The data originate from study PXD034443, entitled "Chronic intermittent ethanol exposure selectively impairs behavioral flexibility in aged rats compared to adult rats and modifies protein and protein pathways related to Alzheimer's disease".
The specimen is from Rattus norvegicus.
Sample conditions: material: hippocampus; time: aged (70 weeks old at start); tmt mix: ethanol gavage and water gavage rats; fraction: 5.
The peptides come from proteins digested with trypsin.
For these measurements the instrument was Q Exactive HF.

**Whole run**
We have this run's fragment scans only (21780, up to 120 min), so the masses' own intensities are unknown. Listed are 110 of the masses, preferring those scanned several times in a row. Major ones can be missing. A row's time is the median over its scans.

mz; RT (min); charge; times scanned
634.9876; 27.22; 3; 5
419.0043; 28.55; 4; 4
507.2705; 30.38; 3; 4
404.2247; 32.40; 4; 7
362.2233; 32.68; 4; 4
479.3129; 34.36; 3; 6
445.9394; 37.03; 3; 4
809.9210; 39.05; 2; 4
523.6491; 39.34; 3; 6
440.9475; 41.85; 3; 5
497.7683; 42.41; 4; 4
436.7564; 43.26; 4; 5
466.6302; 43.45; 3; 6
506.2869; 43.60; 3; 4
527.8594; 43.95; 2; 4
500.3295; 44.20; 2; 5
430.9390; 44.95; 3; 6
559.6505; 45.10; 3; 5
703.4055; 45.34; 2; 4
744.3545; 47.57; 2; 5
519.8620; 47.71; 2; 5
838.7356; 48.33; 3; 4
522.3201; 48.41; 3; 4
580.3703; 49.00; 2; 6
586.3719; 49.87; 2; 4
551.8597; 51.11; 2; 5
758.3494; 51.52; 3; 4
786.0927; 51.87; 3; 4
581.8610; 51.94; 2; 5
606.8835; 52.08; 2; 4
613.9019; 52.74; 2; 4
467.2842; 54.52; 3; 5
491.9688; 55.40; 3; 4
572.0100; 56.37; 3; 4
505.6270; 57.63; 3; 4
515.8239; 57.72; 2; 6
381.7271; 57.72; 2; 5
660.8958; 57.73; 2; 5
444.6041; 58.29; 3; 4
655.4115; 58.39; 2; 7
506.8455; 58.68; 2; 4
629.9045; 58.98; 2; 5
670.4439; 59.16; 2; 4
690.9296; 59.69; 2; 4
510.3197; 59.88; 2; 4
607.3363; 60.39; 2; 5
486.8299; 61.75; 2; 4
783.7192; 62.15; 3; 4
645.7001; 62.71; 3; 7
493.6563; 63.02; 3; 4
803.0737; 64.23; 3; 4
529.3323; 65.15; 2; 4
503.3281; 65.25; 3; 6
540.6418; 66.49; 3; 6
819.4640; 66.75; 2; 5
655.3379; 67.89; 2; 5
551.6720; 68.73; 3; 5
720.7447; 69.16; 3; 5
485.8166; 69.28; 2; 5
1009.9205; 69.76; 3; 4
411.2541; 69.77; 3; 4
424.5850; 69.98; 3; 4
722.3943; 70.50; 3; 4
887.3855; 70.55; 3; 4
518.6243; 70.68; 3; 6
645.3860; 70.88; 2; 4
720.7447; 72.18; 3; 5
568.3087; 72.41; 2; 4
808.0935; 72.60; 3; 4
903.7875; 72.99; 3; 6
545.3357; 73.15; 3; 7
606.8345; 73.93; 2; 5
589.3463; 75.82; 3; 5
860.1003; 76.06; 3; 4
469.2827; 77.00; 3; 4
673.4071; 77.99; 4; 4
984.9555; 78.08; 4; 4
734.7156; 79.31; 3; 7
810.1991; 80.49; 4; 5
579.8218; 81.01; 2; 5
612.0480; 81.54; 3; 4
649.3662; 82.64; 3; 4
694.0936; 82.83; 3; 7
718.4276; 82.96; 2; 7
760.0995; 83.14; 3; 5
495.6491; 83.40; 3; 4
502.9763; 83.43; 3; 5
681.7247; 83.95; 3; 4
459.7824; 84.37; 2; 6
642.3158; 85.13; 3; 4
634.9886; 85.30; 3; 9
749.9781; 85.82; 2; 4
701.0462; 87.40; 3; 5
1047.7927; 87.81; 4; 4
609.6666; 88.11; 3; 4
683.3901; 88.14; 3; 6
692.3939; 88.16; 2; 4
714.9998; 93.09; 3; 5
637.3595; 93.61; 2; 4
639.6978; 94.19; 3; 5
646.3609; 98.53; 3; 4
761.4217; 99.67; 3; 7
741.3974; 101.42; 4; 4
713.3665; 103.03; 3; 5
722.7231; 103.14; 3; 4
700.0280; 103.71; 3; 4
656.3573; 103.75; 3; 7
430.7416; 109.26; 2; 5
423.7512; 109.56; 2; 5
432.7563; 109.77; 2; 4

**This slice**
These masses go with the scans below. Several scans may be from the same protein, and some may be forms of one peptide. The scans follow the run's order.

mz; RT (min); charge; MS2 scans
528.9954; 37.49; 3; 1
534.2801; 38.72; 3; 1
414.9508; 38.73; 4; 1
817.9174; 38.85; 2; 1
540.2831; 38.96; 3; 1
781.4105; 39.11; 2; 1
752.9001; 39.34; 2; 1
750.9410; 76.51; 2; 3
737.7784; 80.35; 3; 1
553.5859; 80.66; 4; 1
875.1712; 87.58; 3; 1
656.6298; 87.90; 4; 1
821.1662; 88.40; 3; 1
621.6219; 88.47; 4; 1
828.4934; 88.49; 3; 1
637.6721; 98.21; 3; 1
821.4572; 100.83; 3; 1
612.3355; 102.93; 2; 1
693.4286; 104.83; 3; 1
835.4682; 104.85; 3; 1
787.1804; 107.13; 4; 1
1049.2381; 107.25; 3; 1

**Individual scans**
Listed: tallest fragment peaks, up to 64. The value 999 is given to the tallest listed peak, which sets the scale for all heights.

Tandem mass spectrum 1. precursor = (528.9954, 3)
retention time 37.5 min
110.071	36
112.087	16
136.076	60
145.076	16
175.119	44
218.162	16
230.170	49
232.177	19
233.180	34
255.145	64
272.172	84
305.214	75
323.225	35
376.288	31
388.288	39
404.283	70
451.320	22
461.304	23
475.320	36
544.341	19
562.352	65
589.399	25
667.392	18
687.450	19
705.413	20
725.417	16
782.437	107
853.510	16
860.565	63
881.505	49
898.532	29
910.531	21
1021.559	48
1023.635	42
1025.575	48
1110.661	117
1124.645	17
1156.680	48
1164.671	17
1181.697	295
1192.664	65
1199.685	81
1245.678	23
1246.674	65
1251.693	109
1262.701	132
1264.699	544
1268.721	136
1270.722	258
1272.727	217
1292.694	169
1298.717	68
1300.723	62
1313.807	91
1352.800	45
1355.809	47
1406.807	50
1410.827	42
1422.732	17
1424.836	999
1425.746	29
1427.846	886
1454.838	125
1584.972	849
Fragment ions:
m/z 175.119: y1
m/z 272.172: y2
m/z 860.565: y5
m/z 1023.635: y6
m/z 1110.661: y7
m/z 1181.697: y8
m/z 404.283: b1
m/z 475.320: b2
m/z 562.352: b3
m/z 725.417: b4
m/z 782.437: b5
m/z 881.505: b6
m/z 1313.807: b7
m/z 255.145: y2-NH3
m/z 687.450: y3-NH3
m/z 1164.671: y8-NH3
m/z 544.341: b3-H2O
m/z 376.288: a1
m/z 853.510: a6
m/z 1584.972: prec
m/z 112.087: Imm-R-NH3
m/z 136.076: Imm-Y
m/z 305.214: whole tag
Top hit: [TMTpro]-VASYGVK[TMTpro]PR
Confidence: 0.99
Source protein: Complement C2 (Q7TP05)

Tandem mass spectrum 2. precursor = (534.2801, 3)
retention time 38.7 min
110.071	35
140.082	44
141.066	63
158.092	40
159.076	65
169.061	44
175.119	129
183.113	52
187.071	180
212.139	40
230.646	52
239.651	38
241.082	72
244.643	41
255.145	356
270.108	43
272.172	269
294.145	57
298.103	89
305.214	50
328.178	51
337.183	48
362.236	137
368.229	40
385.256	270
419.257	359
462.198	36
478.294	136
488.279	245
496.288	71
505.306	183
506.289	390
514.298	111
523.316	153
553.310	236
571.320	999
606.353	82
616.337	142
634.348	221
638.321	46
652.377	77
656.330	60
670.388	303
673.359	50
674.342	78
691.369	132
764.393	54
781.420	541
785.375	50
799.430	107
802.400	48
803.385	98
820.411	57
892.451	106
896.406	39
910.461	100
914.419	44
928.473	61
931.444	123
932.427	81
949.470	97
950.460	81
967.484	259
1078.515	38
Fragment ions:
m/z 175.119: y1
m/z 272.172: y2
m/z 385.256: y3
m/z 514.298: y4
m/z 571.320: y5
m/z 670.388: y6
m/z 781.420: y7
m/z 910.461: y8
m/z 967.484: y9
m/z 362.236: b1
m/z 419.257: b2
m/z 506.289: b3
m/z 634.348: b4
m/z 691.369: b5
m/z 820.411: b6
m/z 931.444: b7
m/z 158.092: y1-NH3
m/z 255.145: y2-NH3
m/z 368.229: y3-NH3
m/z 496.288: y4-H2O
m/z 553.310: y5-H2O
m/z 652.377: y6-H2O
m/z 764.393: y7-NH3
m/z 892.451: y8-H2O
m/z 949.470: y9-H2O
m/z 950.460: y9-NH3
m/z 1078.515: y10-NH3
m/z 488.279: b3-H2O
m/z 616.337: b4-H2O
m/z 673.359: b5-H2O
m/z 674.342: b5-NH3
m/z 802.400: b6-H2O
m/z 803.385: b6-NH3
m/z 914.419: b7-NH3
m/z 478.294: a3
m/z 606.353: a4
m/z 159.076: GE-CO internal
m/z 169.061: GE-H2O internal
m/z 187.071: GE internal
m/z 241.082: EE[Dehydrated] internal
m/z 298.103: GEE[Dehydrated] internal
m/z 305.214: whole tag
Top hit: [TMTpro]-GGSQGEE[Dehydrated]VGELPR
Confidence: 0.75
Close rivals: [TMTpro]-GGSQGE[Dehydrated]EVGELPR, 0.10
The site of the modification is ambiguous.
Source protein: 2',3'-cyclic-nucleotide 3'-phosphodiesterase (Cnp, P13233)

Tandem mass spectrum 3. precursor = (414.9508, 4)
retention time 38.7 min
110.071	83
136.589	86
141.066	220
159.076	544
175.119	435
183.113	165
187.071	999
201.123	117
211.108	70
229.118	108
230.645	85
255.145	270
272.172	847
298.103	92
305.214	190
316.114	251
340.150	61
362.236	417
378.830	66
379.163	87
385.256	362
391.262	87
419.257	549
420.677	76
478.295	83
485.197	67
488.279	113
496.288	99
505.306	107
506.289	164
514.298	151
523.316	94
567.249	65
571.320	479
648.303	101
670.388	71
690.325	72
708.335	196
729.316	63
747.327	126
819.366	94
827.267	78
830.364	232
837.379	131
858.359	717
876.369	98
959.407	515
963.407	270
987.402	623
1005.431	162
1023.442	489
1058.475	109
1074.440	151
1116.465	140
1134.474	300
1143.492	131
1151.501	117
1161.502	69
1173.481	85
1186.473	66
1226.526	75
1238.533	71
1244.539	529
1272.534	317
Fragment ions:
m/z 175.119: y1
m/z 272.172: y2
m/z 136.589: y2++
m/z 385.256: y3
m/z 514.298: y4
m/z 571.320: y5
m/z 670.388: y6
m/z 837.379: y7
m/z 1023.442: y9
m/z 1151.501: y10
m/z 1238.533: y11
m/z 362.236: b1
m/z 419.257: b2
m/z 506.289: b3
m/z 987.402: b7
m/z 1143.492: b9
m/z 1272.534: b10
m/z 255.145: y2-NH3
m/z 496.288: y4-H2O
m/z 819.366: y7-H2O
m/z 1005.431: y9-H2O
m/z 1134.474: y10-NH3
m/z 567.249: y10-H2O++
m/z 488.279: b3-H2O
m/z 391.262: a2
m/z 478.295: a3
m/z 959.407: a7
m/z 1244.539: a10
m/z 159.076: GE-CO internal
m/z 187.071: GE internal
m/z 305.214: whole tag
Top hit: [TMTpro]-GGSQGEEVGELPR plus a calcium ion in place of two protons (+37.947 Da), site not determined
Confidence: 0.90
Source protein: 2',3'-cyclic-nucleotide 3'-phosphodiesterase (Cnp, P13233)

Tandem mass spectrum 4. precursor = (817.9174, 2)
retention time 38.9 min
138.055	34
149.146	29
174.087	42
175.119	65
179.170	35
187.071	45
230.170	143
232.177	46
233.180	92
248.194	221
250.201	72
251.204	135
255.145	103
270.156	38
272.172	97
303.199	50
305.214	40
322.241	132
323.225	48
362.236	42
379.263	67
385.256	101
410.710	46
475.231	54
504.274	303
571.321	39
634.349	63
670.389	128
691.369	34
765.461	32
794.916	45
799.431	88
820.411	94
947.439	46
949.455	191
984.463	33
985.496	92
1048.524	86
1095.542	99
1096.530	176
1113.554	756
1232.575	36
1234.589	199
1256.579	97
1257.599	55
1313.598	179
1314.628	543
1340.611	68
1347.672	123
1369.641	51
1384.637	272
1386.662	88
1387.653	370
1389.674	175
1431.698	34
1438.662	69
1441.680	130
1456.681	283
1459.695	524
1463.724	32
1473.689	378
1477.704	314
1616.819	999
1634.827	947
Fragment ions: none
Top hit: unknown

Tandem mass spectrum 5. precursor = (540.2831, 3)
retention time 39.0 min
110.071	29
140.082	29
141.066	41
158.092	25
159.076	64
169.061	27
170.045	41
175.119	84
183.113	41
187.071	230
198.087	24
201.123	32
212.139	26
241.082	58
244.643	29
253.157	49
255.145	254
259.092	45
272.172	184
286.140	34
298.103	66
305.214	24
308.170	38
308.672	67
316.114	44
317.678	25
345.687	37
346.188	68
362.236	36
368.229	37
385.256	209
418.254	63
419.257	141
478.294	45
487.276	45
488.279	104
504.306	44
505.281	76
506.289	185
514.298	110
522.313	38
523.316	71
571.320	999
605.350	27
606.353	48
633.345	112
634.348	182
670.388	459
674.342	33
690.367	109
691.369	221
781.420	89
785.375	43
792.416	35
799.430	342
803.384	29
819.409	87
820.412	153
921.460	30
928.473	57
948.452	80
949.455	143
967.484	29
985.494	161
Compared with scan 3, this peptide measures about 37.95 Da lighter. Shared peaks include scan 3's b2, b3, y1, y2, y3, y4, y5 and y6. Moved by the same mass: that scan's b7 to 949.455, y7 to 799.430, y9 to 985.494.
Fragment ions:
m/z 175.119: y1
m/z 272.172: y2
m/z 385.256: y3
m/z 514.298: y4
m/z 571.320: y5
m/z 670.388: y6
m/z 799.430: y7
m/z 928.473: y8
m/z 985.494: y9
m/z 362.236: b1
m/z 419.257: b2
m/z 506.289: b3
m/z 634.348: b4
m/z 691.369: b5
m/z 820.412: b6
m/z 949.455: b7
m/z 158.092: y1-NH3
m/z 255.145: y2-NH3
m/z 368.229: y3-NH3
m/z 781.420: y7-H2O
m/z 967.484: y9-H2O
m/z 488.279: b3-H2O
m/z 674.342: b5-NH3
m/z 803.384: b6-NH3
m/z 478.294: a3
m/z 606.353: a4
m/z 792.416: a6
m/z 921.460: a7
m/z 159.076: GE-CO internal
m/z 169.061: GE-H2O internal
m/z 187.071: GE internal
m/z 241.082: EE-H2O internal
m/z 259.092: EE internal
m/z 286.140: EVG internal
m/z 298.103: GEE-H2O internal
m/z 316.114: GEE internal
m/z 305.214: whole tag
Top hit: [TMTpro]-GGSQGEEVGELPR
Confidence: 0.99
Source protein: 2',3'-cyclic-nucleotide 3'-phosphodiesterase (Cnp, P13233)

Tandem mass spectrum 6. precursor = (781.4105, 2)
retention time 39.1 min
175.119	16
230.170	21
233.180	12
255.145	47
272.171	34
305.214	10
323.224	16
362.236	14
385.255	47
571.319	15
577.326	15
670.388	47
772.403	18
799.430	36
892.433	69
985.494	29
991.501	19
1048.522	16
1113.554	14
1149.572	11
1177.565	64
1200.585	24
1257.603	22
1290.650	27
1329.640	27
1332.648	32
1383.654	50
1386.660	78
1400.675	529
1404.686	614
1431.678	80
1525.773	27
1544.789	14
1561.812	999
Compared with scan 5, the neutral mass is about 57.02 Da lighter. Shared peaks include that scan's b1, y1, y2, y3, y5, y6, y7 and y9. Shifted by that mass: scan 5's b4 to 577.326 (b3 here), b7 to 892.433 (b6 here).
Fragment ions:
m/z 175.119: y1
m/z 272.171: y2
m/z 385.255: y3
m/z 571.319: y5
m/z 670.388: y6
m/z 799.430: y7
m/z 985.494: y9
m/z 1113.554: y10
m/z 1200.585: y11
m/z 362.236: b1
m/z 577.326: b3
m/z 892.433: b6
m/z 991.501: b7
m/z 1048.522: b8
m/z 1177.565: b9
m/z 1290.650: b10
m/z 255.145: y2-NH3
m/z 1149.572: a9
m/z 772.403: prec-H2O++
m/z 1561.812: prec
m/z 305.214: whole tag
Top hit: [TMTpro]-GSQGEEVGELPR
Confidence: 0.99
Source protein: 2',3'-cyclic-nucleotide 3'-phosphodiesterase (Cnp, P13233)

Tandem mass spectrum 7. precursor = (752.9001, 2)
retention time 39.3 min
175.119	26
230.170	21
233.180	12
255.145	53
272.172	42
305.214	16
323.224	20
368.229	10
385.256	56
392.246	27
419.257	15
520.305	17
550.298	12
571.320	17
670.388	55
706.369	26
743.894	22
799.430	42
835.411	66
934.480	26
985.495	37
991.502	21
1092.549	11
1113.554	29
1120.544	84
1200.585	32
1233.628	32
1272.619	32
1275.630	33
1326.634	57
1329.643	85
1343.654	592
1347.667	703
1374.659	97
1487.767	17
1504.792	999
Relative to scan 6, the neutral mass is about 57.02 Da lighter. The peaks in common include that scan's y1, y2, y3, y5, y6, y7, y9 and y10. Shifted by that mass: scan 6's b3 to 520.305 (b2 here), b6 to 835.411 (b5 here), b7 to 934.480 (b6 here), b8 to 991.502 (b7 here), b9 to 1120.544 (b8 here).
Fragment ions:
m/z 175.119: y1
m/z 272.172: y2
m/z 385.256: y3
m/z 571.320: y5
m/z 670.388: y6
m/z 799.430: y7
m/z 985.495: y9
m/z 1113.554: y10
m/z 392.246: b1
m/z 520.305: b2
m/z 706.369: b4
m/z 835.411: b5
m/z 934.480: b6
m/z 991.502: b7
m/z 1120.544: b8
m/z 1233.628: b9
m/z 255.145: y2-NH3
m/z 368.229: y3-NH3
m/z 1092.549: a8
m/z 743.894: prec-H2O++
m/z 1504.792: prec
m/z 305.214: whole tag
Top hit: [TMTpro]-SQGEEVGELPR
Confidence: 0.99
Source protein: 2',3'-cyclic-nucleotide 3'-phosphodiesterase (Cnp, P13233)

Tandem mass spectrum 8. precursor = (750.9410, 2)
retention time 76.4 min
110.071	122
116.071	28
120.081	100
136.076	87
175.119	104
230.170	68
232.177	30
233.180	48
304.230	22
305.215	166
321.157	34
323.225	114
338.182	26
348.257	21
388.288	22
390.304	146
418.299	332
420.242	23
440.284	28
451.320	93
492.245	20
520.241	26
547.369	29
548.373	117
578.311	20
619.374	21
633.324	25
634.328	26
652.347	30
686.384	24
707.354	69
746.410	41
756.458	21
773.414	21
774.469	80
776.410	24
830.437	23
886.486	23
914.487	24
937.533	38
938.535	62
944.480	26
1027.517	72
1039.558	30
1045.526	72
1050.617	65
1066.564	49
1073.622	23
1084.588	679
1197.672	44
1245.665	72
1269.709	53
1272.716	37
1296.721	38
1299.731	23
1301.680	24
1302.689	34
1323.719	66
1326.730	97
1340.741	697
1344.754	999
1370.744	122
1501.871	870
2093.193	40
Fragment ions:
m/z 175.119: y1
m/z 338.182: y2
m/z 418.299: b1
m/z 774.469: b5
m/z 937.533: b6
m/z 1050.617: b7
m/z 321.157: y2-NH3
m/z 1066.564: y9-NH3
m/z 756.458: b5-H2O
m/z 390.304: a1
m/z 136.076: Imm-Y
m/z 305.215: whole tag
Top hit: [TMTpro]-LPTTGYLIYR
Confidence: 0.90
Source protein: Ras and Rab interactor 1 (Rin1, P97680)

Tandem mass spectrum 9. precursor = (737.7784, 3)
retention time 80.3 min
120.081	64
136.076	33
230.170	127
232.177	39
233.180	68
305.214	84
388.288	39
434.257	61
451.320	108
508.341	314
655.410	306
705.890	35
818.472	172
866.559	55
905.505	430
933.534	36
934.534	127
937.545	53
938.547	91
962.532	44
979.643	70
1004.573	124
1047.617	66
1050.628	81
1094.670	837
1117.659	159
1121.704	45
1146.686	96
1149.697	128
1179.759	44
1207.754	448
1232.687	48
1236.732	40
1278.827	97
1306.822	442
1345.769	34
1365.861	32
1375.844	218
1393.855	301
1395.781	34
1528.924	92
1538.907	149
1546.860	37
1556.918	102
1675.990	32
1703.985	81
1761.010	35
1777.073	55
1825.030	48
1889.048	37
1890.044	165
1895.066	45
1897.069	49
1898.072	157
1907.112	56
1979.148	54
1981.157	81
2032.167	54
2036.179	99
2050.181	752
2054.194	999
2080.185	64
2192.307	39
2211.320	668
Fragment ions:
m/z 451.320: y1
m/z 508.341: y2
m/z 655.410: y3
m/z 818.472: y4
m/z 905.505: y5
m/z 1004.573: y6
m/z 1117.659: y7
m/z 1232.687: y8
m/z 1345.769: y9
m/z 434.257: b1
m/z 866.559: b2
m/z 979.643: b3
m/z 1094.670: b4
m/z 1207.754: b5
m/z 1306.822: b6
m/z 1393.855: b7
m/z 1556.918: b8
m/z 1703.985: b9
m/z 1761.010: b10
m/z 1375.844: b7-H2O
m/z 1538.907: b8-H2O
m/z 1179.759: a5
m/z 1278.827: a6
m/z 1365.861: a7
m/z 1528.924: a8
m/z 1675.990: a9
m/z 2211.320: prec
m/z 120.081: Imm-F
m/z 136.076: Imm-Y
m/z 305.214: whole tag
Top hit: [TMTpro]-EK[TMTpro]LDLVSYFGK[TMTpro]
Confidence: 0.99
Source protein: 2',3'-cyclic-nucleotide 3'-phosphodiesterase (Cnp, P13233)

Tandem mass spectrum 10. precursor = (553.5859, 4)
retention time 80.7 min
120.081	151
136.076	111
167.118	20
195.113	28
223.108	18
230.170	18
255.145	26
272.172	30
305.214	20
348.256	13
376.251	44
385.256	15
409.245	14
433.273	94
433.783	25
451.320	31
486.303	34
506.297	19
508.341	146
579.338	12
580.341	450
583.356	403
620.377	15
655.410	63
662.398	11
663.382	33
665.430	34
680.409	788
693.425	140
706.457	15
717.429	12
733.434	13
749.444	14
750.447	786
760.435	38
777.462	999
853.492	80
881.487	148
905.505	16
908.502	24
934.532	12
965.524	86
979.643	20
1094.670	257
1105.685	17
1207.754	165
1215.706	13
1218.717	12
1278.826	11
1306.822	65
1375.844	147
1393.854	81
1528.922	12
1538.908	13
The same neutral mass as scan 9, in a different charge state and at about the same time. Shared peaks include scan 9's b4, b5, b6, b7, y1, y2, y3 and y5.
Fragment ions:
m/z 451.320: y1
m/z 508.341: y2
m/z 655.410: y3
m/z 905.505: y5
m/z 433.783: b2++
m/z 979.643: b3
m/z 1094.670: b4
m/z 1207.754: b5
m/z 1306.822: b6
m/z 1393.854: b7
m/z 1375.844: b7-H2O
m/z 1538.908: b8-H2O
m/z 1278.826: a6
m/z 120.081: Imm-F
m/z 136.076: Imm-Y
m/z 305.214: whole tag
Top hit: [TMTpro]-EK[TMTpro]LDLVSYFGK[TMTpro]
Confidence: 0.99
Source protein: 2',3'-cyclic-nucleotide 3'-phosphodiesterase (Cnp, P13233)

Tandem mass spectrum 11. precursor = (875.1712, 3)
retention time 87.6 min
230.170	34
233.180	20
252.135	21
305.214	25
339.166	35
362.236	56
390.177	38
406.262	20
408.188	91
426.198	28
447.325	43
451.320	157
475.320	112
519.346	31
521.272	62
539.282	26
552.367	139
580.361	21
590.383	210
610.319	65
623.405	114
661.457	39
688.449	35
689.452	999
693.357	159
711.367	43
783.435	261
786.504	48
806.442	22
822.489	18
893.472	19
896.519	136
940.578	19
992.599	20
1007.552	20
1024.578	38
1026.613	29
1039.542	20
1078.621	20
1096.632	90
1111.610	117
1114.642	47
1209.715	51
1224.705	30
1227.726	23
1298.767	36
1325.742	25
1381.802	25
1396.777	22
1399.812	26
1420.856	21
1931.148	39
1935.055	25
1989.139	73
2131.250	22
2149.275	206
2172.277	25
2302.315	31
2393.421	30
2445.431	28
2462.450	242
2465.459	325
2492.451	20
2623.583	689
Fragment ions:
m/z 451.320: y1
m/z 552.367: y2
m/z 623.405: y3
m/z 783.435: y4
m/z 896.519: y5
m/z 1024.578: y6
m/z 1111.610: y7
m/z 1224.705: y8
m/z 1325.742: y9
m/z 1396.777: y10
m/z 1935.055: y16
m/z 406.262: b1
m/z 519.346: b2
m/z 590.383: b3
m/z 689.452: b4
m/z 786.504: b5
m/z 940.578: b7
m/z 1114.642: b9
m/z 1227.726: b10
m/z 1298.767: b11
m/z 1399.812: b12
m/z 1007.552: y6-NH3
m/z 1096.632: b9-H2O
m/z 1209.715: b10-H2O
m/z 1381.802: b12-H2O
m/z 661.457: a4
m/z 252.135: PPG internal
m/z 339.166: PPGS internal
m/z 426.198: PPGSS internal
m/z 539.282: PPGSSI internal
m/z 305.214: whole tag
Top hit: [TMTpro]-TLAVPPGSSIATLSQLC[Carbamidomethyl]ATK[TMTpro]
Confidence: 0.99
Source protein: Ras and Rab interactor 1 (Rin1, P97680)
Another precursor seems to contribute: [TMTpro]-GIPPLSLRPANPLGIEIEK[TMTpro], charge 3, m/z 874.87; its peaks: b2 475.320, y2 580.361, y4 822.489, y6 992.599, b11 1420.856, b18 2172.277

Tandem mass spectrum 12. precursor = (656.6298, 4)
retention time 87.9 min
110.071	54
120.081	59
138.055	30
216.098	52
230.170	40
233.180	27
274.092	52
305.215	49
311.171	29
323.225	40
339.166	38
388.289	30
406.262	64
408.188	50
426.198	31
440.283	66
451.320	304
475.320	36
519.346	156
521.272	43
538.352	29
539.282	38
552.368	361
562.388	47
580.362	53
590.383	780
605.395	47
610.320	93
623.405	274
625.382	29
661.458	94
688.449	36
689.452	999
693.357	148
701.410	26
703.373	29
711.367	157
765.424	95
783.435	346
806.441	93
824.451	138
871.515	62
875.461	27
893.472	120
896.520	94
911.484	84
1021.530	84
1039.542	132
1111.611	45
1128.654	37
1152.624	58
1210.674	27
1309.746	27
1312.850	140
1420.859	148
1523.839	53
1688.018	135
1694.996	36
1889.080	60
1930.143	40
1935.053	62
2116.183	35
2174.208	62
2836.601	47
Same neutral mass as scan 11, at another charge and at about the same time. Shared peaks include that scan's b4, y1, y2, y3, y4, y5, y7 and y16.
Fragment ions:
m/z 451.320: y1
m/z 552.368: y2
m/z 623.405: y3
m/z 783.435: y4
m/z 896.520: y5
m/z 1111.611: y7
m/z 1935.053: y16
m/z 406.262: b1
m/z 519.346: b2
m/z 590.383: b3
m/z 689.452: b4
m/z 605.395: y3-H2O
m/z 765.424: y4-H2O
m/z 562.388: a3
m/z 661.458: a4
m/z 216.098: SQ internal
m/z 339.166: PPGS internal
m/z 426.198: PPGSS internal
m/z 539.282: PPGSSI internal
m/z 305.215: whole tag
Top hit: [TMTpro]-TLAVPPGSSIATLSQLC[Carbamidomethyl]ATK[TMTpro]
Confidence: 0.99
Source protein: Ras and Rab interactor 1 (Rin1, P97680)

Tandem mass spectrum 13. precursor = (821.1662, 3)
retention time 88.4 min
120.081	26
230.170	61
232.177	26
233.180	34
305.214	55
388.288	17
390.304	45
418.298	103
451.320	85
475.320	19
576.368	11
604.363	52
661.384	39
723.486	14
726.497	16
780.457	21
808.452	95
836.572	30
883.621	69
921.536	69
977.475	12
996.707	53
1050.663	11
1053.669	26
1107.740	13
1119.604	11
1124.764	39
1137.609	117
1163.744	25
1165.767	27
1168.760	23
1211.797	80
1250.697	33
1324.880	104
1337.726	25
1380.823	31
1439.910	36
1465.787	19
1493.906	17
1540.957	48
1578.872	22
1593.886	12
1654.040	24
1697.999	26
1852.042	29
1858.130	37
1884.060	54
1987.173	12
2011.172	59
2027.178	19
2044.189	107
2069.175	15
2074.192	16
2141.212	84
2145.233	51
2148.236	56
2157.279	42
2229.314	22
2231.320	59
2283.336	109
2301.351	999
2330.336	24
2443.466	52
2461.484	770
Fragment ions:
m/z 451.320: y1
m/z 883.621: y2
m/z 996.707: y3
m/z 1124.764: y4
m/z 1211.797: y5
m/z 1324.880: y6
m/z 1439.910: y7
m/z 1540.957: y8
m/z 1654.040: y9
m/z 1858.130: y11
m/z 1987.173: y12
m/z 2044.189: y13
m/z 418.298: b1
m/z 475.320: b2
m/z 604.363: b3
m/z 661.384: b4
m/z 808.452: b5
m/z 921.536: b6
m/z 1137.609: b8
m/z 1250.697: b9
m/z 1337.726: b10
m/z 1465.787: b11
m/z 1578.872: b12
m/z 2011.172: b13
m/z 1107.740: y4-NH3
m/z 2027.178: y13-NH3
m/z 1119.604: b8-H2O
m/z 390.304: a1
m/z 576.368: a3
m/z 780.457: a5
m/z 2461.484: prec
m/z 120.081: Imm-F
m/z 305.214: whole tag
Top hit: [TMTpro]-IGEGFLTDLSQLK[TMTpro]K[TMTpro]
Confidence: 0.99
Source protein: Glycogen phosphorylase, brain form (Pygb, P53534)

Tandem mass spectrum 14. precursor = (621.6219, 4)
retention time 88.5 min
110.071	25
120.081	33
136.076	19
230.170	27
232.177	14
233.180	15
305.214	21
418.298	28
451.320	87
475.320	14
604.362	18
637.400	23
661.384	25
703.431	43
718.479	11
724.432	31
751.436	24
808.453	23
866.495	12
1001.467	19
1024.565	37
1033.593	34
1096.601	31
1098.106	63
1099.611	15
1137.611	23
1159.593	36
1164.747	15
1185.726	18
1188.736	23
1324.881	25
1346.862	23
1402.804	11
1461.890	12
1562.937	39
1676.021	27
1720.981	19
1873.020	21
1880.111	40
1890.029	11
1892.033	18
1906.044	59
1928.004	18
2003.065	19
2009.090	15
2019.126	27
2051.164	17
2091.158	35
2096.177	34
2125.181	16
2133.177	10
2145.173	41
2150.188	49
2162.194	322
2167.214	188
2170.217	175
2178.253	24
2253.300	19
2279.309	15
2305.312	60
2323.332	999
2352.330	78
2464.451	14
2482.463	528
Fragment ions:
m/z 451.320: y1
m/z 1324.881: y6
m/z 1461.890: y7
m/z 1562.937: y8
m/z 1676.021: y9
m/z 1880.111: y11
m/z 1033.593: y13++
m/z 418.298: b1
m/z 475.320: b2
m/z 604.362: b3
m/z 661.384: b4
m/z 808.453: b5
m/z 1159.593: b8
m/z 120.081: Imm-F
m/z 305.214: whole tag
Top hit: [TMTpro]-IGEGFLTDLSQLK[TMTpro]K[TMTpro] + a sodium ion in place of a proton (+21.982 Da) (site open)
Confidence: 0.40
Source protein: Glycogen phosphorylase, brain form (Pygb, P53534), if the peptide is right

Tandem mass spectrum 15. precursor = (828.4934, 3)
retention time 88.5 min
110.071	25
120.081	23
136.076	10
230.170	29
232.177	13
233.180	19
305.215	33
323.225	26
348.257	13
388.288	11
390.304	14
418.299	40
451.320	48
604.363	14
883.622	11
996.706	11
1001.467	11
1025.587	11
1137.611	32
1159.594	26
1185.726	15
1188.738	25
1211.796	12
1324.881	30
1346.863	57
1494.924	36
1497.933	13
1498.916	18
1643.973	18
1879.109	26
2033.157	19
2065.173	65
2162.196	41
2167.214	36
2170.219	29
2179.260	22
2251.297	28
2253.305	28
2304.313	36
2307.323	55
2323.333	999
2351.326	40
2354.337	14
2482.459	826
Fragment ions:
m/z 451.320: y1
m/z 883.622: y2
m/z 996.706: y3
m/z 1211.796: y5
m/z 1324.881: y6
m/z 418.299: b1
m/z 604.363: b3
m/z 1159.594: b8
m/z 2033.157: b13
m/z 390.304: a1
m/z 120.081: Imm-F
m/z 305.215: whole tag
Top hit: [TMTpro]-IGEGFLTDLSQLK[TMTpro]K[TMTpro] with a sodium ion in place of a proton (+21.982 Da); the site is not settled
Confidence: 0.40
Source protein: Glycogen phosphorylase, brain form (Pygb, P53534), if the peptide is right

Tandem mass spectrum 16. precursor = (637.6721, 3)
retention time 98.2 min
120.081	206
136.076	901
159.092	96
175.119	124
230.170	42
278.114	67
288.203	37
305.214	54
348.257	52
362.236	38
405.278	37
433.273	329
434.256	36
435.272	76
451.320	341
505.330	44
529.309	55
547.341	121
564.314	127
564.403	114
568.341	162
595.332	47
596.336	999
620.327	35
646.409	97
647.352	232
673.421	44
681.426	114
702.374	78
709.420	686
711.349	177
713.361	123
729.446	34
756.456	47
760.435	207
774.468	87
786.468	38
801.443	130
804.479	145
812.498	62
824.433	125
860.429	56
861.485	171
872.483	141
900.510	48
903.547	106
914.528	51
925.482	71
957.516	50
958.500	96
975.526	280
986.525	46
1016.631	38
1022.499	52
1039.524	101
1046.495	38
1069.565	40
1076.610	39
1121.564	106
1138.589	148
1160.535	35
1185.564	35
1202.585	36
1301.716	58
Fragment ions:
m/z 175.119: y1
m/z 288.203: y2
m/z 435.272: y3
m/z 564.314: y4
m/z 711.349: y5
m/z 824.433: y6
m/z 925.482: y7
m/z 1039.524: y8
m/z 1202.585: y9
m/z 362.236: b1
m/z 433.273: b2
m/z 596.336: b3
m/z 709.420: b4
m/z 872.483: b5
m/z 986.525: b6
m/z 647.352: y5-CH4SO
m/z 760.435: y6-CH4SO
m/z 861.485: y7-CH4SO
m/z 975.526: y8-CH4SO
m/z 1022.499: y8-NH3
m/z 1138.589: y9-CH4SO
m/z 1185.564: y9-NH3
m/z 1069.565: b7-H2O
m/z 405.278: a2
m/z 568.341: a3
m/z 681.426: a4
m/z 278.114: YN internal
m/z 120.081: Imm-F
m/z 136.076: Imm-Y
m/z 305.214: whole tag
Top hit: [TMTpro]-GAYIYNTLM[Oxidation]EFIR
Confidence: 0.99
Source protein: Threonine--tRNA ligase 1, cytoplasmic (Tars1, Q5XHY5)

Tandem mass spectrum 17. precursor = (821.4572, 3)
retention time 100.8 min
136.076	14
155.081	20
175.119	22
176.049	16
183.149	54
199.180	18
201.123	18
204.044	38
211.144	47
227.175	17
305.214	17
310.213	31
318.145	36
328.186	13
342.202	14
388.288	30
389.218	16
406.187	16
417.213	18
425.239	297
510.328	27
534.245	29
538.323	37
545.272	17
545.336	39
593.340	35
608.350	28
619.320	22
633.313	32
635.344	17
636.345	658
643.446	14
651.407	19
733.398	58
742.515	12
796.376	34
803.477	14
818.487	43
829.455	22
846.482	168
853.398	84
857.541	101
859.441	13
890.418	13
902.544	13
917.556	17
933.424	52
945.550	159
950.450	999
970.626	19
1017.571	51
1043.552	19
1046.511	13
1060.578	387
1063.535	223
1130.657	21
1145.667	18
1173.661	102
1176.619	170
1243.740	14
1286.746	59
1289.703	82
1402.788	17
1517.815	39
Fragment ions: none
Top hit: no peptide assigned

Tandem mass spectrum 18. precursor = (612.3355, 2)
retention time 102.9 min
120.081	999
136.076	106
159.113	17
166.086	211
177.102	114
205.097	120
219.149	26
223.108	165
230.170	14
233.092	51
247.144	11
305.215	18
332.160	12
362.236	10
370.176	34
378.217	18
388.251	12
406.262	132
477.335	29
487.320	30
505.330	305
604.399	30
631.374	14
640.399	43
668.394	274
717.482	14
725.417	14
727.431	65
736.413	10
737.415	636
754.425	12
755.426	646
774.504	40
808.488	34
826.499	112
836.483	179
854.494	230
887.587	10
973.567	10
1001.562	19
Fragment ions:
m/z 166.086: y1
m/z 223.108: y2
m/z 370.176: y3
m/z 406.262: b1
m/z 505.330: b2
m/z 668.394: b3
m/z 755.426: b4
m/z 854.494: b5
m/z 1001.562: b6
m/z 205.097: y2-H2O
m/z 487.320: b2-H2O
m/z 737.415: b4-H2O
m/z 836.483: b5-H2O
m/z 477.335: a2
m/z 640.399: a3
m/z 727.431: a4
m/z 826.499: a5
m/z 973.567: a6
m/z 219.149: VF-CO internal
m/z 247.144: VF internal
m/z 120.081: Imm-F
m/z 136.076: Imm-Y
m/z 305.215: whole tag
Top hit: [TMTpro]-TVYSVFGF
Confidence: 0.99
Source protein: Threonine--tRNA ligase 1, cytoplasmic (Tars1, Q5XHY5)

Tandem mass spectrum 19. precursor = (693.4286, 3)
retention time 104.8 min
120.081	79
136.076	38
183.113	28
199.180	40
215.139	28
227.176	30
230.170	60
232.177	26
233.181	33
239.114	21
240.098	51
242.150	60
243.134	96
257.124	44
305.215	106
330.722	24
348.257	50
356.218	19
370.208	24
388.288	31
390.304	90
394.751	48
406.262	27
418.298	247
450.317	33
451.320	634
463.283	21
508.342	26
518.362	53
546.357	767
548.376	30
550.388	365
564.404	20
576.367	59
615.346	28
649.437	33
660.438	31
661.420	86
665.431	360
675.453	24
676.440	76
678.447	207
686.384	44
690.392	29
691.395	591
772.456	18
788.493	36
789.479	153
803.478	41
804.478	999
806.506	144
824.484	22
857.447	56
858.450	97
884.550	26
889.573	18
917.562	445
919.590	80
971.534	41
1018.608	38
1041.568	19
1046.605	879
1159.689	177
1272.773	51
Fragment ions:
m/z 451.320: y1
m/z 550.388: y2
m/z 678.447: y3
m/z 806.506: y4
m/z 919.590: y5
m/z 406.262: b1
m/z 463.283: b2
m/z 576.367: b3
m/z 691.395: b4
m/z 804.478: b5
m/z 917.562: b6
m/z 1046.605: b7
m/z 1159.689: b8
m/z 1272.773: b9
m/z 660.438: y3-H2O
m/z 661.420: y3-NH3
m/z 788.493: y4-H2O
m/z 789.479: y4-NH3
m/z 548.376: a3
m/z 889.573: a6
m/z 1018.608: a7
m/z 199.180: LL-CO internal
m/z 215.139: LE-CO internal
m/z 227.176: LL internal
m/z 242.150: LQ internal
m/z 243.134: LE internal
m/z 257.124: QQ internal
m/z 356.218: LLE internal
m/z 370.208: LQQ internal
m/z 305.215: whole tag
Top hit: [TMTpro]-TGLDLLEILQQVK[TMTpro]
Confidence: 0.99
Source protein: 2',3'-cyclic-nucleotide 3'-phosphodiesterase (Cnp, P13233)

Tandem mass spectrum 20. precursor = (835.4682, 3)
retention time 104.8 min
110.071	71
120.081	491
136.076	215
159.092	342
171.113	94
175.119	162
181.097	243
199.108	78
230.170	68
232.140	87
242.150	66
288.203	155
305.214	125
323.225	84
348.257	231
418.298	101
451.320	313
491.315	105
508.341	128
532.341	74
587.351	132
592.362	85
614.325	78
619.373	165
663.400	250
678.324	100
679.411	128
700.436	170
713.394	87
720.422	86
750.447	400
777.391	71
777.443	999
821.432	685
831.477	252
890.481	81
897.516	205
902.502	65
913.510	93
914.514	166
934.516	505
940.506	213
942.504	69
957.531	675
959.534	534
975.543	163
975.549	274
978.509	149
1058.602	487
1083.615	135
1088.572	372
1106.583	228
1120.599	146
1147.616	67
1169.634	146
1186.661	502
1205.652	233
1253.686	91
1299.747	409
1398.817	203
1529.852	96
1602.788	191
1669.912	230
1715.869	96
Fragment ions:
m/z 175.119: y1
m/z 288.203: y2
m/z 587.351: y5
m/z 700.436: y6
m/z 831.477: y7
m/z 959.534: y8
m/z 1058.602: y9
m/z 1186.661: y10
m/z 1299.747: y11
m/z 1398.817: y12
m/z 1529.852: y13
m/z 418.298: b1
m/z 592.362: b3
m/z 663.400: b4
m/z 777.443: b5
m/z 975.543: b7
m/z 1106.583: b8
m/z 1205.652: b9
m/z 942.504: y8-NH3
m/z 1169.634: y10-NH3
m/z 957.531: b7-H2O
m/z 1088.572: b8-H2O
m/z 171.113: VA internal
m/z 181.097: PT-H2O internal
m/z 199.108: PT internal
m/z 242.150: LQ internal
m/z 305.214: whole tag
Top hit: [TMTpro]-LSSANPTMVLQVQMLVAELR
Confidence: 0.99
Source protein: Serine/threonine-protein kinase SMG1 (Smg1, A0A8I6GK52)

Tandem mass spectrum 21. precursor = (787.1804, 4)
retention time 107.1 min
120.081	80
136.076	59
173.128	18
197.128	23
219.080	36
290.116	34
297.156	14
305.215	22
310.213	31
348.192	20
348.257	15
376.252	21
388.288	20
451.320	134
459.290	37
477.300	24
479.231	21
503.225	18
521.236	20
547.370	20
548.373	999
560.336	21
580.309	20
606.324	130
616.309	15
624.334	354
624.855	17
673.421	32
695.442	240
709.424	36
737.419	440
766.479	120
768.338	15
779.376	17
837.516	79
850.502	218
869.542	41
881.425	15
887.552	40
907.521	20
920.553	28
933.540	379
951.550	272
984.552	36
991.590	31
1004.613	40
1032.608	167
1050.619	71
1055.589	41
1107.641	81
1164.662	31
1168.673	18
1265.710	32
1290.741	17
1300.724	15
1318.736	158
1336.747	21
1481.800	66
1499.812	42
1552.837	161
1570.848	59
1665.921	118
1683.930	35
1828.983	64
Fragment ions:
m/z 451.320: y1
m/z 548.373: y2
m/z 695.442: y3
m/z 766.479: y4
m/z 837.516: y5
m/z 984.552: y6
m/z 1055.589: y7
m/z 1168.673: y8
m/z 376.252: b1
m/z 477.300: b2
m/z 624.334: b3
m/z 737.419: b4
m/z 850.502: b5
m/z 951.550: b6
m/z 1050.619: b7
m/z 1107.641: b8
m/z 1164.662: b9
m/z 1265.710: b10
m/z 1336.747: b11
m/z 1499.812: b12
m/z 1570.848: b13
m/z 1683.930: b14
m/z 920.553: y6-CH4SO
m/z 991.590: y7-CH4SO
m/z 459.290: b2-H2O
m/z 560.336: b3-CH4SO
m/z 606.324: b3-H2O
m/z 673.421: b4-CH4SO
m/z 887.552: b6-CH4SO
m/z 933.540: b6-H2O
m/z 1032.608: b7-H2O
m/z 1318.736: b11-H2O
m/z 1481.800: b12-H2O
m/z 1552.837: b13-H2O
m/z 1665.921: b14-H2O
m/z 1828.983: b15-H2O
m/z 348.257: a1
m/z 709.424: a4
m/z 219.080: AM[Oxidation] internal
m/z 290.116: AM[Oxidation]A internal
m/z 348.192: YAI internal
m/z 479.231: AIYM internal
m/z 120.081: Imm-F
m/z 136.076: Imm-Y
m/z 305.215: whole tag
Top hit: [TMTpro]-ATM[Oxidation]LLTVGGTAYAIYMLAM[Oxidation]AAFPK[TMTpro]
Confidence: 0.99
Source protein: Cytochrome c oxidase subunit 7A2, mitochondrial (Cox7a2, P35171)

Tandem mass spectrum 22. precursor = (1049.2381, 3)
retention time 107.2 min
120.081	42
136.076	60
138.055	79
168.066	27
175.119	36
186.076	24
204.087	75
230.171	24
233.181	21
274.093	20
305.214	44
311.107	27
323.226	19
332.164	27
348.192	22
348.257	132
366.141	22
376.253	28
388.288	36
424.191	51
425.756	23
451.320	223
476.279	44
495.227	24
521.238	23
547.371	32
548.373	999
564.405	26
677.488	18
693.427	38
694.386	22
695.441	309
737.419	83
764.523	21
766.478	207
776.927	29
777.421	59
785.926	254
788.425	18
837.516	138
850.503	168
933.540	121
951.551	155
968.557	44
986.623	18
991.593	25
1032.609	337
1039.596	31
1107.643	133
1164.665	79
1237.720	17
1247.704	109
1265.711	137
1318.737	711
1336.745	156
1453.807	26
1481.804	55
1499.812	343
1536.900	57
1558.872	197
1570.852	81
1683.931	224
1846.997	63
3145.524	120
The same neutral mass as scan 21, at another charge and at about the same time. A modification may sit on another residue here, which would move the fragments between the two sites. Shared peaks include scan 21's b12, b13, b14, y1, y2, y3, y4 and y5.
Fragment ions:
m/z 451.320: y1
m/z 548.373: y2
m/z 695.441: y3
m/z 766.478: y4
m/z 837.516: y5
m/z 968.557: y6
m/z 1039.596: y7
m/z 376.253: b1
m/z 737.419: b4
m/z 850.503: b5
m/z 951.551: b6
m/z 1107.643: b8
m/z 1164.665: b9
m/z 1265.711: b10
m/z 1336.745: b11
m/z 1499.812: b12
m/z 1570.852: b13
m/z 1683.931: b14
m/z 1846.997: b15
m/z 933.540: b6-H2O
m/z 986.623: b7-CH4SO
m/z 1032.609: b7-H2O
m/z 1247.704: b10-H2O
m/z 1318.737: b11-H2O
m/z 1481.804: b12-H2O
m/z 348.257: a1
m/z 1237.720: a10
m/z 311.107: YM[Oxidation] internal
m/z 332.164: M[Oxidation]LA internal
m/z 348.192: YAI internal
m/z 424.191: IYM[Oxidation] internal
m/z 495.227: AIYM[Oxidation] internal
m/z 120.081: Imm-F
m/z 136.076: Imm-Y
m/z 305.214: whole tag
Top hit: [TMTpro]-ATM[Oxidation]LLTVGGTAYAIYM[Oxidation]LAMAAFPK[TMTpro]
Confidence: 0.99
Source protein: Cytochrome c oxidase subunit 7A2, mitochondrial (Cox7a2, P35171)

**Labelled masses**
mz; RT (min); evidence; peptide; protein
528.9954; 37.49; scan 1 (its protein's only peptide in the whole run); [TMTpro]-VASYGVK[TMTpro]PR; Complement C2 (Q7TP05) (rests on one peptide)
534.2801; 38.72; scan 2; [TMTpro]-GGSQGEE[Dehydrated]VGELPR (site uncertain); Cnp
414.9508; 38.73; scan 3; [TMTpro]-GGSQGEEVGELPR + a calcium ion in place of two protons (+37.947 Da) (site open); Cnp
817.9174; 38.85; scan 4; unassigned; -
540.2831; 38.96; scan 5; [TMTpro]-GGSQGEEVGELPR; Cnp
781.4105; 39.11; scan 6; [TMTpro]-GSQGEEVGELPR; Cnp
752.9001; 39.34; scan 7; [TMTpro]-SQGEEVGELPR; Cnp
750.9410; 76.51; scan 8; [TMTpro]-LPTTGYLIYR; Rin1
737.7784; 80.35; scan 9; [TMTpro]-EK[TMTpro]LDLVSYFGK[TMTpro]; Cnp
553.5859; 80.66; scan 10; [TMTpro]-EK[TMTpro]LDLVSYFGK[TMTpro]; Cnp
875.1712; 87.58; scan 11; [TMTpro]-TLAVPPGSSIATLSQLC[Carbamidomethyl]ATK[TMTpro]; Rin1
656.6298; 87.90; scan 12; [TMTpro]-TLAVPPGSSIATLSQLC[Carbamidomethyl]ATK[TMTpro]; Rin1
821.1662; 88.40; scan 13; [TMTpro]-IGEGFLTDLSQLK[TMTpro]K[TMTpro]; Pygb
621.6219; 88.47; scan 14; [TMTpro]-IGEGFLTDLSQLK[TMTpro]K[TMTpro] with a sodium ion in place of a proton (+21.982 Da) (unlocalised) (only a guess); Pygb, if the peptide is right
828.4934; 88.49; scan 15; [TMTpro]-IGEGFLTDLSQLK[TMTpro]K[TMTpro] and a sodium ion in place of a proton (+21.982 Da), position not fixed by the fragments (only a guess); Pygb, if the peptide is right
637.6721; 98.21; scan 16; [TMTpro]-GAYIYNTLM[Oxidation]EFIR; Tars1
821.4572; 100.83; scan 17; unassigned; -
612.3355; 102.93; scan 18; [TMTpro]-TVYSVFGF; Tars1
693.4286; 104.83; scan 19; [TMTpro]-TGLDLLEILQQVK[TMTpro]; Cnp
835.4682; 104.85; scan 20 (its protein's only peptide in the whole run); [TMTpro]-LSSANPTMVLQVQMLVAELR; Smg1 (rests on one peptide)
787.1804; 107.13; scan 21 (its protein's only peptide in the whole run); [TMTpro]-ATM[Oxidation]LLTVGGTAYAIYMLAM[Oxidation]AAFPK[TMTpro]; Cox7a2 (rests on one peptide)
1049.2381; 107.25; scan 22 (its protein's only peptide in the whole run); [TMTpro]-ATM[Oxidation]LLTVGGTAYAIYM[Oxidation]LAMAAFPK[TMTpro]; Cox7a2 (rests on one peptide)

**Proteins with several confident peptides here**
- Scans 2, 3, 5, 6, 7, 9, 10 and 19: 5 peptides of 2',3'-cyclic-nucleotide 3'-phosphodiesterase (Cnp, P13233). These scans cover residues 233-243 and 343-368 of its 420 residues.
- Scans 8, 11 and 12: 2 peptides of Ras and Rab interactor 1 (Rin1, P97680). These scans cover residues 643-662 and 693-702 of its 774 residues.
- Scans 16 and 18: 2 peptides of Threonine--tRNA ligase 1, cytoplasmic (Tars1, Q5XHY5). These scans cover residues 321-333 and 457-464 of its 695 residues.